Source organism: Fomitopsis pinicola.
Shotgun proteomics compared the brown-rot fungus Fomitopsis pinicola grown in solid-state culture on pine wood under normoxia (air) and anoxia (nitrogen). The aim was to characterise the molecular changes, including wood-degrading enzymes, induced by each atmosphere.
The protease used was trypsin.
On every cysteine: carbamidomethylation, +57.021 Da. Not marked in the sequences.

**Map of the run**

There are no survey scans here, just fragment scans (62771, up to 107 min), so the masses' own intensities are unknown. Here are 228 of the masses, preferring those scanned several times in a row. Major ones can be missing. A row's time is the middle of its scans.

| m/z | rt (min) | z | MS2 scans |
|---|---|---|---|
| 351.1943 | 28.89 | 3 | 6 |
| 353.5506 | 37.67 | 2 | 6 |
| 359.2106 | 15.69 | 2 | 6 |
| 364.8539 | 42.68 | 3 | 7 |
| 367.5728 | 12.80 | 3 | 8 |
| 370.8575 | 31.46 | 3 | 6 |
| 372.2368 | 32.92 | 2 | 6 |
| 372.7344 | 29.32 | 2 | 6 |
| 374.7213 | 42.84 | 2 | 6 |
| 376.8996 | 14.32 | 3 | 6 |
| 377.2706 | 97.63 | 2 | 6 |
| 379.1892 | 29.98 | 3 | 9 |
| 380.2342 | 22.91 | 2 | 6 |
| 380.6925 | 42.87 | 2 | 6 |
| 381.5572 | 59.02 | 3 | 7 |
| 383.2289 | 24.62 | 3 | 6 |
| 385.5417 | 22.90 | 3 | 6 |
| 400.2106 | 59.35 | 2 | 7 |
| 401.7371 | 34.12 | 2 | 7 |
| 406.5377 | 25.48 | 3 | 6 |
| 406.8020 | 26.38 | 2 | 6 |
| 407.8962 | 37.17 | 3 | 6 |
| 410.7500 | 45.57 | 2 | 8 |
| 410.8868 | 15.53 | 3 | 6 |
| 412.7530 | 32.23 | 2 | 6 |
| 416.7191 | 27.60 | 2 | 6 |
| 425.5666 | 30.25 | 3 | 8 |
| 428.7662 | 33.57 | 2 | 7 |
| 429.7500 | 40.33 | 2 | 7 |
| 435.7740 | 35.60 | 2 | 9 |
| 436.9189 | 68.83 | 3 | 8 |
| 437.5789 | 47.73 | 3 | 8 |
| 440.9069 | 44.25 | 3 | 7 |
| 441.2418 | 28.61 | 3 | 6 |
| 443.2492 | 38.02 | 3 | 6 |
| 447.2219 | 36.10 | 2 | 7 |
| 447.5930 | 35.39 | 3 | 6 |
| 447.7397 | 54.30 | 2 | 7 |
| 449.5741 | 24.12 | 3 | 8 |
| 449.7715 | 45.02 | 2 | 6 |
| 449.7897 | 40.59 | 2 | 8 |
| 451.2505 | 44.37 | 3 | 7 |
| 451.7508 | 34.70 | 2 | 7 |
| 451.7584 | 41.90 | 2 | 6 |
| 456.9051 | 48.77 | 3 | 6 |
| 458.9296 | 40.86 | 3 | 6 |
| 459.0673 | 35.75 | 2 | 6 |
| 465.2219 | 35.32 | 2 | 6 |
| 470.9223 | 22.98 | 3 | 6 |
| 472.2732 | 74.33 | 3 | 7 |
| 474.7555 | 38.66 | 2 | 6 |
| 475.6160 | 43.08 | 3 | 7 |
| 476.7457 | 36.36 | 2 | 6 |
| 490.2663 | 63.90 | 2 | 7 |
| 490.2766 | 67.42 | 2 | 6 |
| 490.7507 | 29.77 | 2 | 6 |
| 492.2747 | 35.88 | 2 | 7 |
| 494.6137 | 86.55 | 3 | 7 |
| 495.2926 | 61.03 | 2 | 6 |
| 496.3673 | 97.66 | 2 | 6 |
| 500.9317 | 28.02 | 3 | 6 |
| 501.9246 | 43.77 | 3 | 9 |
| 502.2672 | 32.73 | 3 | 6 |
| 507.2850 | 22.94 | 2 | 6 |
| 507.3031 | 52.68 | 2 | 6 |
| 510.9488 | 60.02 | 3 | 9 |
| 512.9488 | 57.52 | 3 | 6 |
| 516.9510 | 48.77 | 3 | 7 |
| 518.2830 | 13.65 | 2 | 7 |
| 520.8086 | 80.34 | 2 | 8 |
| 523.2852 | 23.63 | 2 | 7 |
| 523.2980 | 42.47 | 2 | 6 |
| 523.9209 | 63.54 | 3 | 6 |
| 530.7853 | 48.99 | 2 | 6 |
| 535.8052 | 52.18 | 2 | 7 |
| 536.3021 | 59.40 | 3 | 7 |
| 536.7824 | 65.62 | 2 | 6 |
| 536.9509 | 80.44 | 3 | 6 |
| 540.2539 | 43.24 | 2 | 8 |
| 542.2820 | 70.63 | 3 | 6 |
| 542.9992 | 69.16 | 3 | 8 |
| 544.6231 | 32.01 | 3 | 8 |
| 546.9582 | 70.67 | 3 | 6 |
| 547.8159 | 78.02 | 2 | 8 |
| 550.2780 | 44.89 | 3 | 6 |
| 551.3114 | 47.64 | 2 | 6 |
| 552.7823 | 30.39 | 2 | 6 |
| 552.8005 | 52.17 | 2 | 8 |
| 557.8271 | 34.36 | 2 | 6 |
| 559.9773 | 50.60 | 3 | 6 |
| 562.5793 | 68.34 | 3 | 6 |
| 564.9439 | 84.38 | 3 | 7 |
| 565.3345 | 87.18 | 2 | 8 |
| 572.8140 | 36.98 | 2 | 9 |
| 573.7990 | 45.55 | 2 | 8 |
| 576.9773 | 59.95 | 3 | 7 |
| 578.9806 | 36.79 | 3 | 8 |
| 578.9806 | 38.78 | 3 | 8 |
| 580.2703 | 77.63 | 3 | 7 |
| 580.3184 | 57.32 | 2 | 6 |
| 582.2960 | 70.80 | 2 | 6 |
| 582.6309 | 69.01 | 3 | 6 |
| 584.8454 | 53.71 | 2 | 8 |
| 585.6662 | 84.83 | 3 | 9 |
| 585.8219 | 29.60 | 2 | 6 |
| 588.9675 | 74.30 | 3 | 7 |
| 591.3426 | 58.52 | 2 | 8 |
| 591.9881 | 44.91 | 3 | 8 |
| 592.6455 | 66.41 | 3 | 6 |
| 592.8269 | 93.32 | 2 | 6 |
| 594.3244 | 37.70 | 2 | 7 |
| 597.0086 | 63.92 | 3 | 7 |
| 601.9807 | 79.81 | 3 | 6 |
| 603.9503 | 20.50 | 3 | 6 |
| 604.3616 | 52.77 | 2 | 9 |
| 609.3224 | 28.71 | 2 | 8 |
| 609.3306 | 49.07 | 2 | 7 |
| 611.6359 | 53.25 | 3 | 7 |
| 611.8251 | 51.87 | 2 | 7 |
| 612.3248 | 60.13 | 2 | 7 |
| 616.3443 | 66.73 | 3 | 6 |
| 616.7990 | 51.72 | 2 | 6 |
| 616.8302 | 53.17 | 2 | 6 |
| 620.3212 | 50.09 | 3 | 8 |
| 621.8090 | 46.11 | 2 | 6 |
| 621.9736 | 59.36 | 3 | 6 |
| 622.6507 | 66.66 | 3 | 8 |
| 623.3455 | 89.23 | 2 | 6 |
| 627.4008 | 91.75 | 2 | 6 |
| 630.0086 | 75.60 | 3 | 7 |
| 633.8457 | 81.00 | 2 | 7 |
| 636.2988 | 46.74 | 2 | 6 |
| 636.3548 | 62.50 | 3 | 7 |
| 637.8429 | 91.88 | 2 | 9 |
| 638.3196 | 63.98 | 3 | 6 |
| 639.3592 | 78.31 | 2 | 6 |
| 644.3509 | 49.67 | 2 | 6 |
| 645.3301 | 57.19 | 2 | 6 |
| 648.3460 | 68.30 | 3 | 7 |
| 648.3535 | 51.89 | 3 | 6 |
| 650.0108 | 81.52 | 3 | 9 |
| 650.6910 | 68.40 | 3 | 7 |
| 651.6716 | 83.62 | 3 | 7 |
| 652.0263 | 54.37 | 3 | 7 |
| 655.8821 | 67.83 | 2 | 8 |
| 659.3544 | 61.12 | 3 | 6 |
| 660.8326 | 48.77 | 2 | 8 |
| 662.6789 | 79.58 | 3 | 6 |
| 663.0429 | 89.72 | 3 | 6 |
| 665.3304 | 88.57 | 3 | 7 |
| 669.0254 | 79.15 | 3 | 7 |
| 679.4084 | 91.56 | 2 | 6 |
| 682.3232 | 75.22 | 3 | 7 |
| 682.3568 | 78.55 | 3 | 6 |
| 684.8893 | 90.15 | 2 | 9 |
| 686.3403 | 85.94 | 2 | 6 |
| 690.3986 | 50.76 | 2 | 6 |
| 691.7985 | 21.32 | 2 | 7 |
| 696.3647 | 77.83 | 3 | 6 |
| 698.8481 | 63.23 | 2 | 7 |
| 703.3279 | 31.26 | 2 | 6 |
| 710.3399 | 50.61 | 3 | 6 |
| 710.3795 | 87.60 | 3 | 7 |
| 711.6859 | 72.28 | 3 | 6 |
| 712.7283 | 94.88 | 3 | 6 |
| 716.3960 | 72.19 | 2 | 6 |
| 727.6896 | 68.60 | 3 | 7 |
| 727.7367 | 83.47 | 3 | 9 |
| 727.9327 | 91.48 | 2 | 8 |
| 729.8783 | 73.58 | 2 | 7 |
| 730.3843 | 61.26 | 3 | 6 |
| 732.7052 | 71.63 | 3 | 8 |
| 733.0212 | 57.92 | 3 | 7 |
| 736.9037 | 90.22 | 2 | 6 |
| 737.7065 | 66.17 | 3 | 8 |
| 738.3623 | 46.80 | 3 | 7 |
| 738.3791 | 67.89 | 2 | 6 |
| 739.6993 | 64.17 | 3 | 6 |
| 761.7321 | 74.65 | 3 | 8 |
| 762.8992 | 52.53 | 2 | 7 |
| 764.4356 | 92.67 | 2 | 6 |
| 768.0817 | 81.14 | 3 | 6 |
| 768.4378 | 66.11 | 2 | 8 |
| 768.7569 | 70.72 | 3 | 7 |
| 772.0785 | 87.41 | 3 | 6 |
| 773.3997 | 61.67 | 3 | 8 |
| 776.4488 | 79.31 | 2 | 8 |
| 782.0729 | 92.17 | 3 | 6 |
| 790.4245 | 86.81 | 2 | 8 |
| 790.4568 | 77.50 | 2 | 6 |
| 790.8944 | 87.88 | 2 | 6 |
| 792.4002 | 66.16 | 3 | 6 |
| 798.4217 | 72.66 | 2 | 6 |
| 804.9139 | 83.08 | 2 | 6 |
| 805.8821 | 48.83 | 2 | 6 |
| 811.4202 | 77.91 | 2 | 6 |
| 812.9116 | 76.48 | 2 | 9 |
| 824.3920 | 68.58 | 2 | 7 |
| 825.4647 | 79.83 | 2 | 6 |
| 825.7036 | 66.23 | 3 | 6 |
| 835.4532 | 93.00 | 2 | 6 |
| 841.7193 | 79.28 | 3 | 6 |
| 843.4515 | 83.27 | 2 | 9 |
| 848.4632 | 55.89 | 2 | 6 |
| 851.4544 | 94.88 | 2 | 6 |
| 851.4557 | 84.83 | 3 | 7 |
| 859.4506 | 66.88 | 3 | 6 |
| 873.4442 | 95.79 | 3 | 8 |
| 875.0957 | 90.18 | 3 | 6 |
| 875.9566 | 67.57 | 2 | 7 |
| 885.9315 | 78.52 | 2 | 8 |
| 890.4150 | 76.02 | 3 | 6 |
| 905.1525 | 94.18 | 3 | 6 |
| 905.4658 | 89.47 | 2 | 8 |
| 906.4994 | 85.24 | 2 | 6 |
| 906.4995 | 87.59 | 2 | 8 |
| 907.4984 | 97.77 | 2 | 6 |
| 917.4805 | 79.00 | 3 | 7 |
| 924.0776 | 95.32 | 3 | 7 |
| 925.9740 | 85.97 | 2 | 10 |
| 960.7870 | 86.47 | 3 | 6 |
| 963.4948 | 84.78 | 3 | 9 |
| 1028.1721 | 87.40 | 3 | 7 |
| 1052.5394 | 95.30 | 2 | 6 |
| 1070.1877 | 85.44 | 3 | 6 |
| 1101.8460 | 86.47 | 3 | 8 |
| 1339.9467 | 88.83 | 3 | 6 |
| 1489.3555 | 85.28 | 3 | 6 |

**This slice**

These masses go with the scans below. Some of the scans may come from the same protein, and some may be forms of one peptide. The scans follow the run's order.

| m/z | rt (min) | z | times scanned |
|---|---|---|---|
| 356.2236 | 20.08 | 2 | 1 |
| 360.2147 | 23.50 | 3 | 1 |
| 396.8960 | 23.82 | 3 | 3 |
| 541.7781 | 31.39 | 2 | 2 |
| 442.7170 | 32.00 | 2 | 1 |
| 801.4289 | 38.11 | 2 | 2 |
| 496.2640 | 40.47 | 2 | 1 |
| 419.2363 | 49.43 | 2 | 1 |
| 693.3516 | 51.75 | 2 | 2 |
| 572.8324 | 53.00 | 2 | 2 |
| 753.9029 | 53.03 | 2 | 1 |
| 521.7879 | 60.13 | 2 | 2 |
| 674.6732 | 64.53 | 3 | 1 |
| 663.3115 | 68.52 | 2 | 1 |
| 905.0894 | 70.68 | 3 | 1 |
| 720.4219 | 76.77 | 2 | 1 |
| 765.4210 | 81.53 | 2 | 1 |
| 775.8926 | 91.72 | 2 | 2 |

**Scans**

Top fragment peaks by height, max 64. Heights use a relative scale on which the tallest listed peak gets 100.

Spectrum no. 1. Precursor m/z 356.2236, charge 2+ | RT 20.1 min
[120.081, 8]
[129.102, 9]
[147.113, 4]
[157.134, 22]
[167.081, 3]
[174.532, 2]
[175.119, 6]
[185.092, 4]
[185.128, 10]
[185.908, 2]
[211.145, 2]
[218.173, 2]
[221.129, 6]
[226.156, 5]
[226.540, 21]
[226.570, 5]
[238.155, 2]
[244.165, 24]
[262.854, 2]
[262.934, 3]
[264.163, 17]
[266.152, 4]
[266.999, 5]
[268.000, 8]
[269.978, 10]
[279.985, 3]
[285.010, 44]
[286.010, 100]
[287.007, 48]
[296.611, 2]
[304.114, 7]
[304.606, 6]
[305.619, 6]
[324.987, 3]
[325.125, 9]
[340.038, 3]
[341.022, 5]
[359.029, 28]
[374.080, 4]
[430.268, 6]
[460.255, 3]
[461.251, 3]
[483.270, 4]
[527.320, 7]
Peaks accounted for: 147.113 [y1], 244.165 [y2], 430.268 [y4], 527.320 [y5], 264.163 [y5^2+], 185.128 [b2], 129.102 [y1-H2O], 226.156 [y2-H2O], 157.134 [a2]
Leading candidate: LAPSVPK
Estimated confidence: high
From: AMP-dependent synthetase/ligase domain-containing protein (FOMPIDRAFT_1021105, S8G738, Fomitopsis schrenkii)

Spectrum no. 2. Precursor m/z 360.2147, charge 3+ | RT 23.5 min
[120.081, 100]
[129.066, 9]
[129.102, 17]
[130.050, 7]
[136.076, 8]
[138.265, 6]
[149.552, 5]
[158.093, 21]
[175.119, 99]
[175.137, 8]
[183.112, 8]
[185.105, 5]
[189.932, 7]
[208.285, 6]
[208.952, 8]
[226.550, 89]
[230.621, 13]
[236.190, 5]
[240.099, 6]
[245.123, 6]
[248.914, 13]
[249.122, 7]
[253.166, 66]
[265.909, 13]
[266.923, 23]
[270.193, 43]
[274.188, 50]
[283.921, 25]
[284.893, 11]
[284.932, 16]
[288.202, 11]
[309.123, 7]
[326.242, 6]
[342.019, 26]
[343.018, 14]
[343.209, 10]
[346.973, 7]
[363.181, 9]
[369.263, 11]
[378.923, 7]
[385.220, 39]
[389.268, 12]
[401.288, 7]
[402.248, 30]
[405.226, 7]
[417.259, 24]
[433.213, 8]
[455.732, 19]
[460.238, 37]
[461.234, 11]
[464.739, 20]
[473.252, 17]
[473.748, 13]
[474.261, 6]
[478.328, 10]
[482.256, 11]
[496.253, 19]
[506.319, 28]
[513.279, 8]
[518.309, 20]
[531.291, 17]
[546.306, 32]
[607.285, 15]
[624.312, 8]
Peaks accounted for: 175.119 [y1], 363.181 [y3], 460.238 [y4], 230.621 [y4^2+], 405.226 [y7^2+], 270.193 [b2], 369.263 [b3], 506.319 [b4], 158.093 [y1-NH3], 253.166 [b2-NH3], 478.328 [a4]
Leading candidate: RLVHLPMGR
Estimated confidence: very high
From: NAD-binding protein (FOMPIDRAFT_1117768, S8FNJ8, Fomitopsis schrenkii)

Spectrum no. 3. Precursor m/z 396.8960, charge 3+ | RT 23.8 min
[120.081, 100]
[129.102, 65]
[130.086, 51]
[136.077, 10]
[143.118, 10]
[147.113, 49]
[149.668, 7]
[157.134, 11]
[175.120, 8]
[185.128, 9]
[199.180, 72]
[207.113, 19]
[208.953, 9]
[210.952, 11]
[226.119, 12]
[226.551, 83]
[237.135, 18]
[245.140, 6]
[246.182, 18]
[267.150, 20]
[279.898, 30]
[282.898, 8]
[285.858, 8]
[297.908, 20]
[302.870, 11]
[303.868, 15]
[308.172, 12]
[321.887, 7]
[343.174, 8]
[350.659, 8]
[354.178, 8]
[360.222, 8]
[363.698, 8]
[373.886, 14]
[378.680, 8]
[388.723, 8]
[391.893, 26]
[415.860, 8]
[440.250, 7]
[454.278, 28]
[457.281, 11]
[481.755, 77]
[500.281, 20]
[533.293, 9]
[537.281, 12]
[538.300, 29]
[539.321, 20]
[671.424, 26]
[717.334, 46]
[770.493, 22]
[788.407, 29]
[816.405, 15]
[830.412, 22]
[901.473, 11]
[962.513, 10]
Peaks accounted for: 147.113 [y1], 246.182 [y2], 360.222 [y3], 457.281 [y4], 388.723 [y6^2+], 962.513 [y8], 481.755 [y8^2+], 538.300 [y9^2+], 129.102 [y1-H2O], 130.086 [y1-NH3], 440.250 [y4-NH3], 199.180 [a2], 343.174 [int. GER], 136.077 [Y immonium]
Leading candidate: LIGERYPNVK
Estimated confidence: very high
From: NAD-binding protein (FOMPIDRAFT_1117768, S8FNJ8, Fomitopsis schrenkii)

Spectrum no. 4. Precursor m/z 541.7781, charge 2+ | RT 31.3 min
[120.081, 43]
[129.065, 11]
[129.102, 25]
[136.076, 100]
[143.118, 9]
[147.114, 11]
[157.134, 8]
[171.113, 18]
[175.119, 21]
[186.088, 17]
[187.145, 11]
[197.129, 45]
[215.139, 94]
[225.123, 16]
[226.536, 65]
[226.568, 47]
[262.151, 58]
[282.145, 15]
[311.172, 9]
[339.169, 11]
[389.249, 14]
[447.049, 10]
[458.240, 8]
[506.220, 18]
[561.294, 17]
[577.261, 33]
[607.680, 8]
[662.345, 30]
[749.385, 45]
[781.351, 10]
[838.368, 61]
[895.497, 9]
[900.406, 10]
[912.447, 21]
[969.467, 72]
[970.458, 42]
Peaks accounted for: 175.119 [y1], 389.249 [y3], 561.294 [y5], 662.345 [y6], 749.385 [y7], 912.447 [y8], 969.467 [y9], 171.113 [b2], 143.118 [a2], 136.076 [Y immonium]
Leading candidate: IGYSTGDTLR
Estimated confidence: very high
From: AMP-dependent synthetase/ligase domain-containing protein (FOMPIDRAFT_1021105, S8G738, Fomitopsis schrenkii)

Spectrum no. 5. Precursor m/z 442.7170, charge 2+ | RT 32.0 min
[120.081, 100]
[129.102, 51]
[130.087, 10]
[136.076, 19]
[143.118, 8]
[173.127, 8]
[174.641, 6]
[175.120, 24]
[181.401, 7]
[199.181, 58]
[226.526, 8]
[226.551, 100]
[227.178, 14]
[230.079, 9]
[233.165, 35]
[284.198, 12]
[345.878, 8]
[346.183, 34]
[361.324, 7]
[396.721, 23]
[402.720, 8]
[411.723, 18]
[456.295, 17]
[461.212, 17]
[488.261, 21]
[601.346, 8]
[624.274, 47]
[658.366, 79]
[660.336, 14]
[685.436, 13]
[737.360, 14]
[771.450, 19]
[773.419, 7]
Peaks accounted for: 175.120 [y1], 346.183 [y3], 461.212 [y4], 624.274 [y5], 737.360 [y6], 233.165 [a2], 120.081 [F immonium], 136.076 [Y immonium]
Leading candidate: FLYDGNR
Estimated confidence: very high
From: Ubiquitin-like domain-containing protein (FOMPIDRAFT_1025191, S8FF04, Fomitopsis schrenkii)

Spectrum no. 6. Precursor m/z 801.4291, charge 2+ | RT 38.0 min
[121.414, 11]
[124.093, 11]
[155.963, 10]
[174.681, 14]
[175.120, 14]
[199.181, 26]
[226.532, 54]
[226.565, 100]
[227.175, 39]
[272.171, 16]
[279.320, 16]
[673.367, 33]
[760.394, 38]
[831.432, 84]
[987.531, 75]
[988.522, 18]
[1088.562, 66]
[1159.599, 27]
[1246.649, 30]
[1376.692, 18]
Peaks accounted for: 175.120 [y1], 673.367 [y6], 760.394 [y7], 831.432 [y8], 987.531 [y10], 1088.562 [y11], 1159.599 [y12], 1246.649 [y13], 227.175 [b2], 199.181 [a2]
Leading candidate: LLESATGVASPTTQAR
Estimated confidence: very high
From: non-specific serine/threonine protein kinase (FOMPIDRAFT_1142154, S8FRF6, Fomitopsis schrenkii)

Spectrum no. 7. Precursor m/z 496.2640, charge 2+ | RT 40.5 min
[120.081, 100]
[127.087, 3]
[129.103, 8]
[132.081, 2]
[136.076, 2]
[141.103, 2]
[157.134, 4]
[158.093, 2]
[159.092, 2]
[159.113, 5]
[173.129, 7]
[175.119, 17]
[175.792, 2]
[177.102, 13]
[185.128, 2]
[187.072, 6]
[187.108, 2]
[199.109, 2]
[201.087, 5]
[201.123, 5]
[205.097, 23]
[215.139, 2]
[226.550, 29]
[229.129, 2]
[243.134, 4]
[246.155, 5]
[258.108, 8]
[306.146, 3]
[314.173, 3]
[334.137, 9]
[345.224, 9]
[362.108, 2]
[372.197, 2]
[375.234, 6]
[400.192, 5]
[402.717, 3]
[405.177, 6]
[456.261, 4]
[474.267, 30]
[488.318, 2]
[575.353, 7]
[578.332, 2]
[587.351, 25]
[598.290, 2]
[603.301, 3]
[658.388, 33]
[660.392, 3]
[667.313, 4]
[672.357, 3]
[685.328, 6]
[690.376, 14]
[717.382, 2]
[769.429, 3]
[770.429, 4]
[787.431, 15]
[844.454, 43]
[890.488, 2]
Peaks accounted for: 175.119 [y1], 246.155 [y2], 345.224 [y3], 474.267 [y4], 587.351 [y5], 658.388 [y6], 787.431 [y7], 844.454 [y8], 205.097 [b2], 334.137 [b3], 405.177 [b4], 158.093 [y1-NH3], 229.129 [y2-NH3], 456.261 [y4-H2O], 177.102 [a2], 306.146 [a3], 157.134 [int. AI-CO], 185.128 [int. AI], 187.072 [int. GE], 201.087 [int. EA], 215.139 [int. IE-CO], 243.134 [int. IE], 258.108 [int. GEA], 314.173 [int. EAI], 120.081 [F immonium]
Leading candidate: FGEAIEVAR
Estimated confidence: very high
From: NAD-binding protein (FOMPIDRAFT_1117768, S8FNJ8, Fomitopsis schrenkii)
Looks chimeric with: NREPTSLDSLSIR (3+), giving 375.234 [y3], 400.192 [b3], 488.318 [y4], 575.353 [y5], 598.290 [b5], 685.328 [b6], 690.376 [y6], 890.488 [y8]

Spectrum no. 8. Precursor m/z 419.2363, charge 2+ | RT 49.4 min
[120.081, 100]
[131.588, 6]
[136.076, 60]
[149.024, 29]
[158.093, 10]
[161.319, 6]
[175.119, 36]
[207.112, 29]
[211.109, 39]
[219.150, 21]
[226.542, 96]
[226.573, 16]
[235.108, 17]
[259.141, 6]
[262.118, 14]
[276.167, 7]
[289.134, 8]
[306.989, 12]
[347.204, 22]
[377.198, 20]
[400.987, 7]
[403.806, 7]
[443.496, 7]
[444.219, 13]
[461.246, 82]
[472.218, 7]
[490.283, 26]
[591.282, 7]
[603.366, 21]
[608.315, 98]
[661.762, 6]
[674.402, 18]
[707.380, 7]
Peaks accounted for: 175.119 [y1], 377.198 [y3], 490.283 [y4], 603.366 [y5], 674.402 [y6], 235.108 [b2], 158.093 [y1-NH3], 289.134 [y2-NH3], 207.112 [a2], 136.076 [Y immonium]
Leading candidate: YAILAMR
Estimated confidence: very high
From: NAD-binding protein (FOMPIDRAFT_1117768, S8FNJ8, Fomitopsis schrenkii)

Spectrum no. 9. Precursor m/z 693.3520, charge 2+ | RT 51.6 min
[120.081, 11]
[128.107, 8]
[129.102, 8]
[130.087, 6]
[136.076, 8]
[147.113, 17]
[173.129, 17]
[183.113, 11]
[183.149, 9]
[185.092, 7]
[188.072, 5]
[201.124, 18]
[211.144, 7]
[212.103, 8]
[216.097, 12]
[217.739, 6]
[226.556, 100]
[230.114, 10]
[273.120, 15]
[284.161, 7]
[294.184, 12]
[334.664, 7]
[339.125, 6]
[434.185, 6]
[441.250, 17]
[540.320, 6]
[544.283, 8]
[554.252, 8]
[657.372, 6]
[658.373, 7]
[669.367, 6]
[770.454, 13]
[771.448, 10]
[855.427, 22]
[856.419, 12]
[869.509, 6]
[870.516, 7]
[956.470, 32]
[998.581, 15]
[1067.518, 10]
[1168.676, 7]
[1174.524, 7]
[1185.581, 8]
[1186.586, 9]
Peaks accounted for: 147.113 [y1], 294.184 [y2], 441.250 [y3], 540.320 [y4], 669.367 [y5], 855.427 [y7], 956.470 [y8], 1185.581 [y10], 201.124 [b2], 129.102 [y1-H2O], 130.087 [y1-NH3], 183.113 [b2-H2O], 284.161 [b3-H2O], 173.129 [a2], 120.081 [F immonium], 1186.586 [y10 M+1]
Leading candidate: VTTQTGEEVFFK
Estimated confidence: very high
From: Ubiquitin-like domain-containing protein (FOMPIDRAFT_1025191, S8FF04, Fomitopsis schrenkii)
Looks chimeric with: SQGLQVIIASNPR (2+), giving 216.097 [b2], 273.120 [b3], 544.283 [y5], 657.372 [y6], 770.454 [y7]

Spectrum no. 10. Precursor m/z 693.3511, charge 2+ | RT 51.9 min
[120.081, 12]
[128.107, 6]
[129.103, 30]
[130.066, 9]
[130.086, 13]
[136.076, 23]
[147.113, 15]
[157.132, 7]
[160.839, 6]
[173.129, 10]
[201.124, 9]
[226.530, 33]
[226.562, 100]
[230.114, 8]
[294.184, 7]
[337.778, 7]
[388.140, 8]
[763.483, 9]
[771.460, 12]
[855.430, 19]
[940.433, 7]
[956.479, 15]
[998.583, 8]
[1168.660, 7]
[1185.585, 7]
The same precursor as scan 9 and at about the same time. Recurring here: that scan's b2, y1, y2, y7, y8 and y10.
Peaks accounted for: 147.113 [y1], 294.184 [y2], 855.430 [y7], 956.479 [y8], 1185.585 [y10], 201.124 [b2], 129.103 [y1-H2O], 130.086 [y1-NH3], 173.129 [a2], 120.081 [F immonium]
Leading candidate: VTTQTGEEVFFK
Estimated confidence: high
From: Ubiquitin-like domain-containing protein (FOMPIDRAFT_1025191, S8FF04, Fomitopsis schrenkii)

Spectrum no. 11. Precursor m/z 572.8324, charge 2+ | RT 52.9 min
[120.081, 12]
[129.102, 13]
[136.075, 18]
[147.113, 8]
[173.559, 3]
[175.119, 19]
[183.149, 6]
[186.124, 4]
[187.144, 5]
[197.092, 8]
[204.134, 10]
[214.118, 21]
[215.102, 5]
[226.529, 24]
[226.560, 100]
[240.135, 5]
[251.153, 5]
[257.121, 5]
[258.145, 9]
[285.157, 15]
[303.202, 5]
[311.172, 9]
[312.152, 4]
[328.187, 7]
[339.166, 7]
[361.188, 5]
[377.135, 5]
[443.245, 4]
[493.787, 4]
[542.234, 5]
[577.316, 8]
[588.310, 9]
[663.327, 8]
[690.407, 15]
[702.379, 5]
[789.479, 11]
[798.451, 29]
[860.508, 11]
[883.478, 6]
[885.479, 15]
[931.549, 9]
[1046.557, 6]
Peaks accounted for: 147.113 [y1], 577.316 [y5], 690.407 [y6], 789.479 [y7], 860.508 [y8], 931.549 [y9], 214.118 [b2], 285.157 [b3], 129.102 [y1-H2O], 197.092 [b2-NH3], 339.166 [b4-NH3], 186.124 [a2]
Leading candidate: VNAAVLSEITK
Estimated confidence: high
Lower-ranked matches: VNAAVLSELTK (very low)
The I/L forms fit the peaks equally well.
From: AMP-dependent synthetase/ligase domain-containing protein (FOMPIDRAFT_1021105, S8G738, Fomitopsis schrenkii)
Looks chimeric with: SGLSPINLADR (2+), giving 175.119 [y1], 258.145 [b3], 588.310 [y5], 798.451 [y7], 885.479 [y8]

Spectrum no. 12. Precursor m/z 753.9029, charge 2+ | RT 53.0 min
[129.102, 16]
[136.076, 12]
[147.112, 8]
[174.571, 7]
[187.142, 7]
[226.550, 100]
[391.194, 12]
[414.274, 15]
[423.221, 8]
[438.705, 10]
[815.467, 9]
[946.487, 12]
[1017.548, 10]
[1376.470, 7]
Peaks accounted for: 147.112 [y1], 414.274 [y4], 815.467 [y9], 946.487 [y10], 1017.548 [y11], 391.194 [b3], 129.102 [y1-H2O], 136.076 [Y immonium]
Leading candidate: VYQVAMATASAPGLK
Estimated confidence: high
From: AMP-dependent synthetase/ligase domain-containing protein (FOMPIDRAFT_1021105, S8G738, Fomitopsis schrenkii)

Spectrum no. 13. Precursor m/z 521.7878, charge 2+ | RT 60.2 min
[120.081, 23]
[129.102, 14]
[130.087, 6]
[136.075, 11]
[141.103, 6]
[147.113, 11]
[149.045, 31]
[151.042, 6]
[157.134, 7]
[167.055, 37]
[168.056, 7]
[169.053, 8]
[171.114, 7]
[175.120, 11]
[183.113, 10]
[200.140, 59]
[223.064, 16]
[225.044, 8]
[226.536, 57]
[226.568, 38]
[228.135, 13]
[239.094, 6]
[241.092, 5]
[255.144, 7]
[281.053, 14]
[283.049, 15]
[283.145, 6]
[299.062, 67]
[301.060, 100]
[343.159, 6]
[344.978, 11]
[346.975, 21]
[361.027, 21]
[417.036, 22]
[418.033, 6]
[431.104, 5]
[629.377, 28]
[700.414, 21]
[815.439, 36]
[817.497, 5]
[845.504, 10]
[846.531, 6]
Peaks accounted for: 175.120 [y1], 629.377 [y5], 700.414 [y6], 815.439 [y7], 228.135 [b2], 343.159 [b3], 255.144 [y2-NH3], 200.140 [a2], 120.081 [F immonium]
Leading candidate: NIDAPFIPR
Estimated confidence: very high
From: non-specific serine/threonine protein kinase (FOMPIDRAFT_1142154, S8FRF6, Fomitopsis schrenkii)

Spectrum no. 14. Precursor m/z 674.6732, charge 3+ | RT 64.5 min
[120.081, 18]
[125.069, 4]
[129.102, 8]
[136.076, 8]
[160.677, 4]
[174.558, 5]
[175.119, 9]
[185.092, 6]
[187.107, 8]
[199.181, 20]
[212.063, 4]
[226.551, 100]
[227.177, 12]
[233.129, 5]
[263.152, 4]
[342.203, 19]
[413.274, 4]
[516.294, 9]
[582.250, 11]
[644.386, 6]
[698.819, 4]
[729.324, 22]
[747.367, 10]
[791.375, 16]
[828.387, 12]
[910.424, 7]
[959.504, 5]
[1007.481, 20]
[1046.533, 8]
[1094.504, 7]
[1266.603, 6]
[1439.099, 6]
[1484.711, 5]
Peaks accounted for: 175.119 [y1], 516.294 [y4], 644.386 [y5], 959.504 [y8], 1046.533 [y9], 1266.603 [y11], 1484.711 [y13], 791.375 [y14^2+], 227.177 [b2], 342.203 [b3], 199.181 [a2], 120.081 [F immonium], 136.076 [Y immonium]
Leading candidate: LIDVPSMGYSAEDKPFPR
Estimated confidence: very high
From: AMP-dependent synthetase/ligase domain-containing protein (FOMPIDRAFT_1021105, S8G738, Fomitopsis schrenkii)
Looks chimeric with: HDTDLFVVSPYETNVER (3+), giving 582.250 [b5], 729.324 [b6], 747.367 [y6], 828.387 [b7], 910.424 [y7], 1007.481 [y8]

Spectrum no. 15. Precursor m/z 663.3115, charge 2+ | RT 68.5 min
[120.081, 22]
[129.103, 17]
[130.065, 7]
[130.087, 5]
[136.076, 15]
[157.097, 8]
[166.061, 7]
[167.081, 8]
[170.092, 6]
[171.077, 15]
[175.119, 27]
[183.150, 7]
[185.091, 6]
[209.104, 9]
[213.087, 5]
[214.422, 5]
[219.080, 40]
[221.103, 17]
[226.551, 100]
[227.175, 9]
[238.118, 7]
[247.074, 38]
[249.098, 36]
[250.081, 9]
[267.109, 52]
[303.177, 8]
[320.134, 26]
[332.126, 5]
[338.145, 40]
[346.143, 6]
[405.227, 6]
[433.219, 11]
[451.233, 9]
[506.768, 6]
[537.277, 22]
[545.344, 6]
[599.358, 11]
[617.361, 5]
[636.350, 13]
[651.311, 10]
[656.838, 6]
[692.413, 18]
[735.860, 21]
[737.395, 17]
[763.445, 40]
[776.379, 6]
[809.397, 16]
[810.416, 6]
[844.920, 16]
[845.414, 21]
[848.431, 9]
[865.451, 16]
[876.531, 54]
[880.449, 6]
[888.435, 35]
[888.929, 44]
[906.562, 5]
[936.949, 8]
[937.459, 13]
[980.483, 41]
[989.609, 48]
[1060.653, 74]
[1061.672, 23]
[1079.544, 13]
Peaks accounted for: 175.119 [y1], 537.277 [y5], 636.350 [y6], 737.395 [y7], 865.451 [y8], 980.483 [y9], 1079.544 [y10], 247.074 [b2], 346.143 [b3], 433.219 [y4-NH3], 848.431 [y8-NH3], 219.080 [a2], 120.081 [F immonium]
Leading candidate: DMVDQTVSAFGR
Estimated confidence: very high
From: NAD-binding protein (FOMPIDRAFT_1117768, S8FNJ8, Fomitopsis schrenkii)

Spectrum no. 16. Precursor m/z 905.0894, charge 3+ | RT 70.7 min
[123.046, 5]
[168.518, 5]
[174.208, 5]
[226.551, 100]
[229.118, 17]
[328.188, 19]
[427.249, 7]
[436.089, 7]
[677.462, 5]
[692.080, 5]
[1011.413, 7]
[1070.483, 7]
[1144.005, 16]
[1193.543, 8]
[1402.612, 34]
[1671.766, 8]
Peaks accounted for: -
Leading candidate: unknown

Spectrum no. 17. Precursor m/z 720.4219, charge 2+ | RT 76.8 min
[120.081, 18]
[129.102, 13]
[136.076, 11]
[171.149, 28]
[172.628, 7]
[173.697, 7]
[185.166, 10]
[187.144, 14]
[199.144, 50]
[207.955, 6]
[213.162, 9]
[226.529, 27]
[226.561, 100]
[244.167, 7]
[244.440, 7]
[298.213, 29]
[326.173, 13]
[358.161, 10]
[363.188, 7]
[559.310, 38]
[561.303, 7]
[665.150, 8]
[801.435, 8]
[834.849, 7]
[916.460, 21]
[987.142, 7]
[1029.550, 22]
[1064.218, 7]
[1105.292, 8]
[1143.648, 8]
Peaks accounted for: 363.188 [y3], 559.310 [y5], 801.435 [y7], 916.460 [y8], 1029.550 [y9], 199.144 [b2], 298.213 [b3], 129.102 [y1-H2O], 171.149 [a2], 326.173 [int. PVE], 358.161 [int. LDE]
Leading candidate: VVVILDEIPVESK
Estimated confidence: very high
From: AMP-dependent synthetase/ligase domain-containing protein (FOMPIDRAFT_1021105, S8G738, Fomitopsis schrenkii)

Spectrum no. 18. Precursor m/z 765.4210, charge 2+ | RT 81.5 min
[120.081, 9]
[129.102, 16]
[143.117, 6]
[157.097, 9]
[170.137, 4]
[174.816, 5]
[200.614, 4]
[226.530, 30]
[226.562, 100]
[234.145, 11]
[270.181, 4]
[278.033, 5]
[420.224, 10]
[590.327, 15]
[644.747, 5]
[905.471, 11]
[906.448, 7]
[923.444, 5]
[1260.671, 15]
Peaks accounted for: 234.145 [y2], 420.224 [y3], 590.327 [y5], 905.471 [y8], 157.097 [b2], 270.181 [b3], 129.102 [a2]
Leading candidate: GVLGGGALDTVGIWSK
Estimated confidence: high
From: AMP-dependent synthetase/ligase domain-containing protein (FOMPIDRAFT_1021105, S8G738, Fomitopsis schrenkii)

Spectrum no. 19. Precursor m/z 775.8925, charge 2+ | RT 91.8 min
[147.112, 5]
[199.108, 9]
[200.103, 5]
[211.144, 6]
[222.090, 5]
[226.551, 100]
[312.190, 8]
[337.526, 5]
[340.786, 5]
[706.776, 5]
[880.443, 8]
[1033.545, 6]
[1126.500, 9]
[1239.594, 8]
Peaks accounted for: 147.112 [y1], 880.443 [y7], 1126.500 [y9], 1239.594 [y10], 199.108 [b2], 312.190 [b3]
Leading candidate: TPLLMDFLNTEEK
Estimated confidence: high
From: NAD-binding protein (FOMPIDRAFT_1117768, S8FNJ8, Fomitopsis schrenkii)

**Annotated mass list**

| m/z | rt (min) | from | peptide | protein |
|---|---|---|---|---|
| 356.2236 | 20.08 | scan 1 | LAPSVPK | AMP-dependent synthetase/ligase domain-containing protein (S8G738) |
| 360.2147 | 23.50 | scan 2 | RLVHLPMGR | NAD-binding protein (S8FNJ8) |
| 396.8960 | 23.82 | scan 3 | LIGERYPNVK | NAD-binding protein (S8FNJ8) |
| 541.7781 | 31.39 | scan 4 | IGYSTGDTLR | AMP-dependent synthetase/ligase domain-containing protein (S8G738) |
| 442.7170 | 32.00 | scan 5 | FLYDGNR | Ubiquitin-like domain-containing protein (S8FF04) |
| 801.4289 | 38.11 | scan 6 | LLESATGVASPTTQAR | non-specific serine/threonine protein kinase (S8FRF6) |
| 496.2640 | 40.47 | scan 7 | FGEAIEVAR | NAD-binding protein (S8FNJ8) |
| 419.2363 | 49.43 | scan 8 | YAILAMR | NAD-binding protein (S8FNJ8) |
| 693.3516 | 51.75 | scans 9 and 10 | VTTQTGEEVFFK | Ubiquitin-like domain-containing protein (S8FF04) |
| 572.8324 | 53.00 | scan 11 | VNAAVLSEITK | AMP-dependent synthetase/ligase domain-containing protein (S8G738) |
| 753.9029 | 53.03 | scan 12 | VYQVAMATASAPGLK | AMP-dependent synthetase/ligase domain-containing protein (S8G738) |
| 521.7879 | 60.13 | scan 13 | NIDAPFIPR | non-specific serine/threonine protein kinase (S8FRF6) |
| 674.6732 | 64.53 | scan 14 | LIDVPSMGYSAEDKPFPR | AMP-dependent synthetase/ligase domain-containing protein (S8G738) |
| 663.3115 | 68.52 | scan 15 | DMVDQTVSAFGR | NAD-binding protein (S8FNJ8) |
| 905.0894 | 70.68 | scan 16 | no label | - |
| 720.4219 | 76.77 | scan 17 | VVVILDEIPVESK | AMP-dependent synthetase/ligase domain-containing protein (S8G738) |
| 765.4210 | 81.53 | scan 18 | GVLGGGALDTVGIWSK | AMP-dependent synthetase/ligase domain-containing protein (S8G738) |
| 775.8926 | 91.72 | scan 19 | TPLLMDFLNTEEK | NAD-binding protein (S8FNJ8) |

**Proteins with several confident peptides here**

- Scans 1, 4, 11, 12, 14, 17 and 18: 7 peptides of AMP-dependent synthetase/ligase domain-containing protein (FOMPIDRAFT_1021105, S8G738, Fomitopsis schrenkii). These scans cover residues 114-129, 185-191, 194-206, 312-321, 344-358, 464-481 and 612-622 of its 682 residues.
- Scans 2, 3, 7, 8, 15 and 19: 6 peptides of NAD-binding protein (FOMPIDRAFT_1117768, S8FNJ8, Fomitopsis schrenkii). These scans cover residues 50-59, 75-86, 129-135, 205-217 and 221-238 of its 282 residues.
- Scans 5, 9 and 10: 2 peptides of Ubiquitin-like domain-containing protein (FOMPIDRAFT_1025191, S8FF04, Fomitopsis schrenkii). These scans cover residues 28-39 and 66-72 of its 101 residues.
- Scans 6 and 13: 2 peptides of non-specific serine/threonine protein kinase (FOMPIDRAFT_1142154, S8FRF6, Fomitopsis schrenkii). These scans cover residues 273-288 and 427-435 of its 486 residues.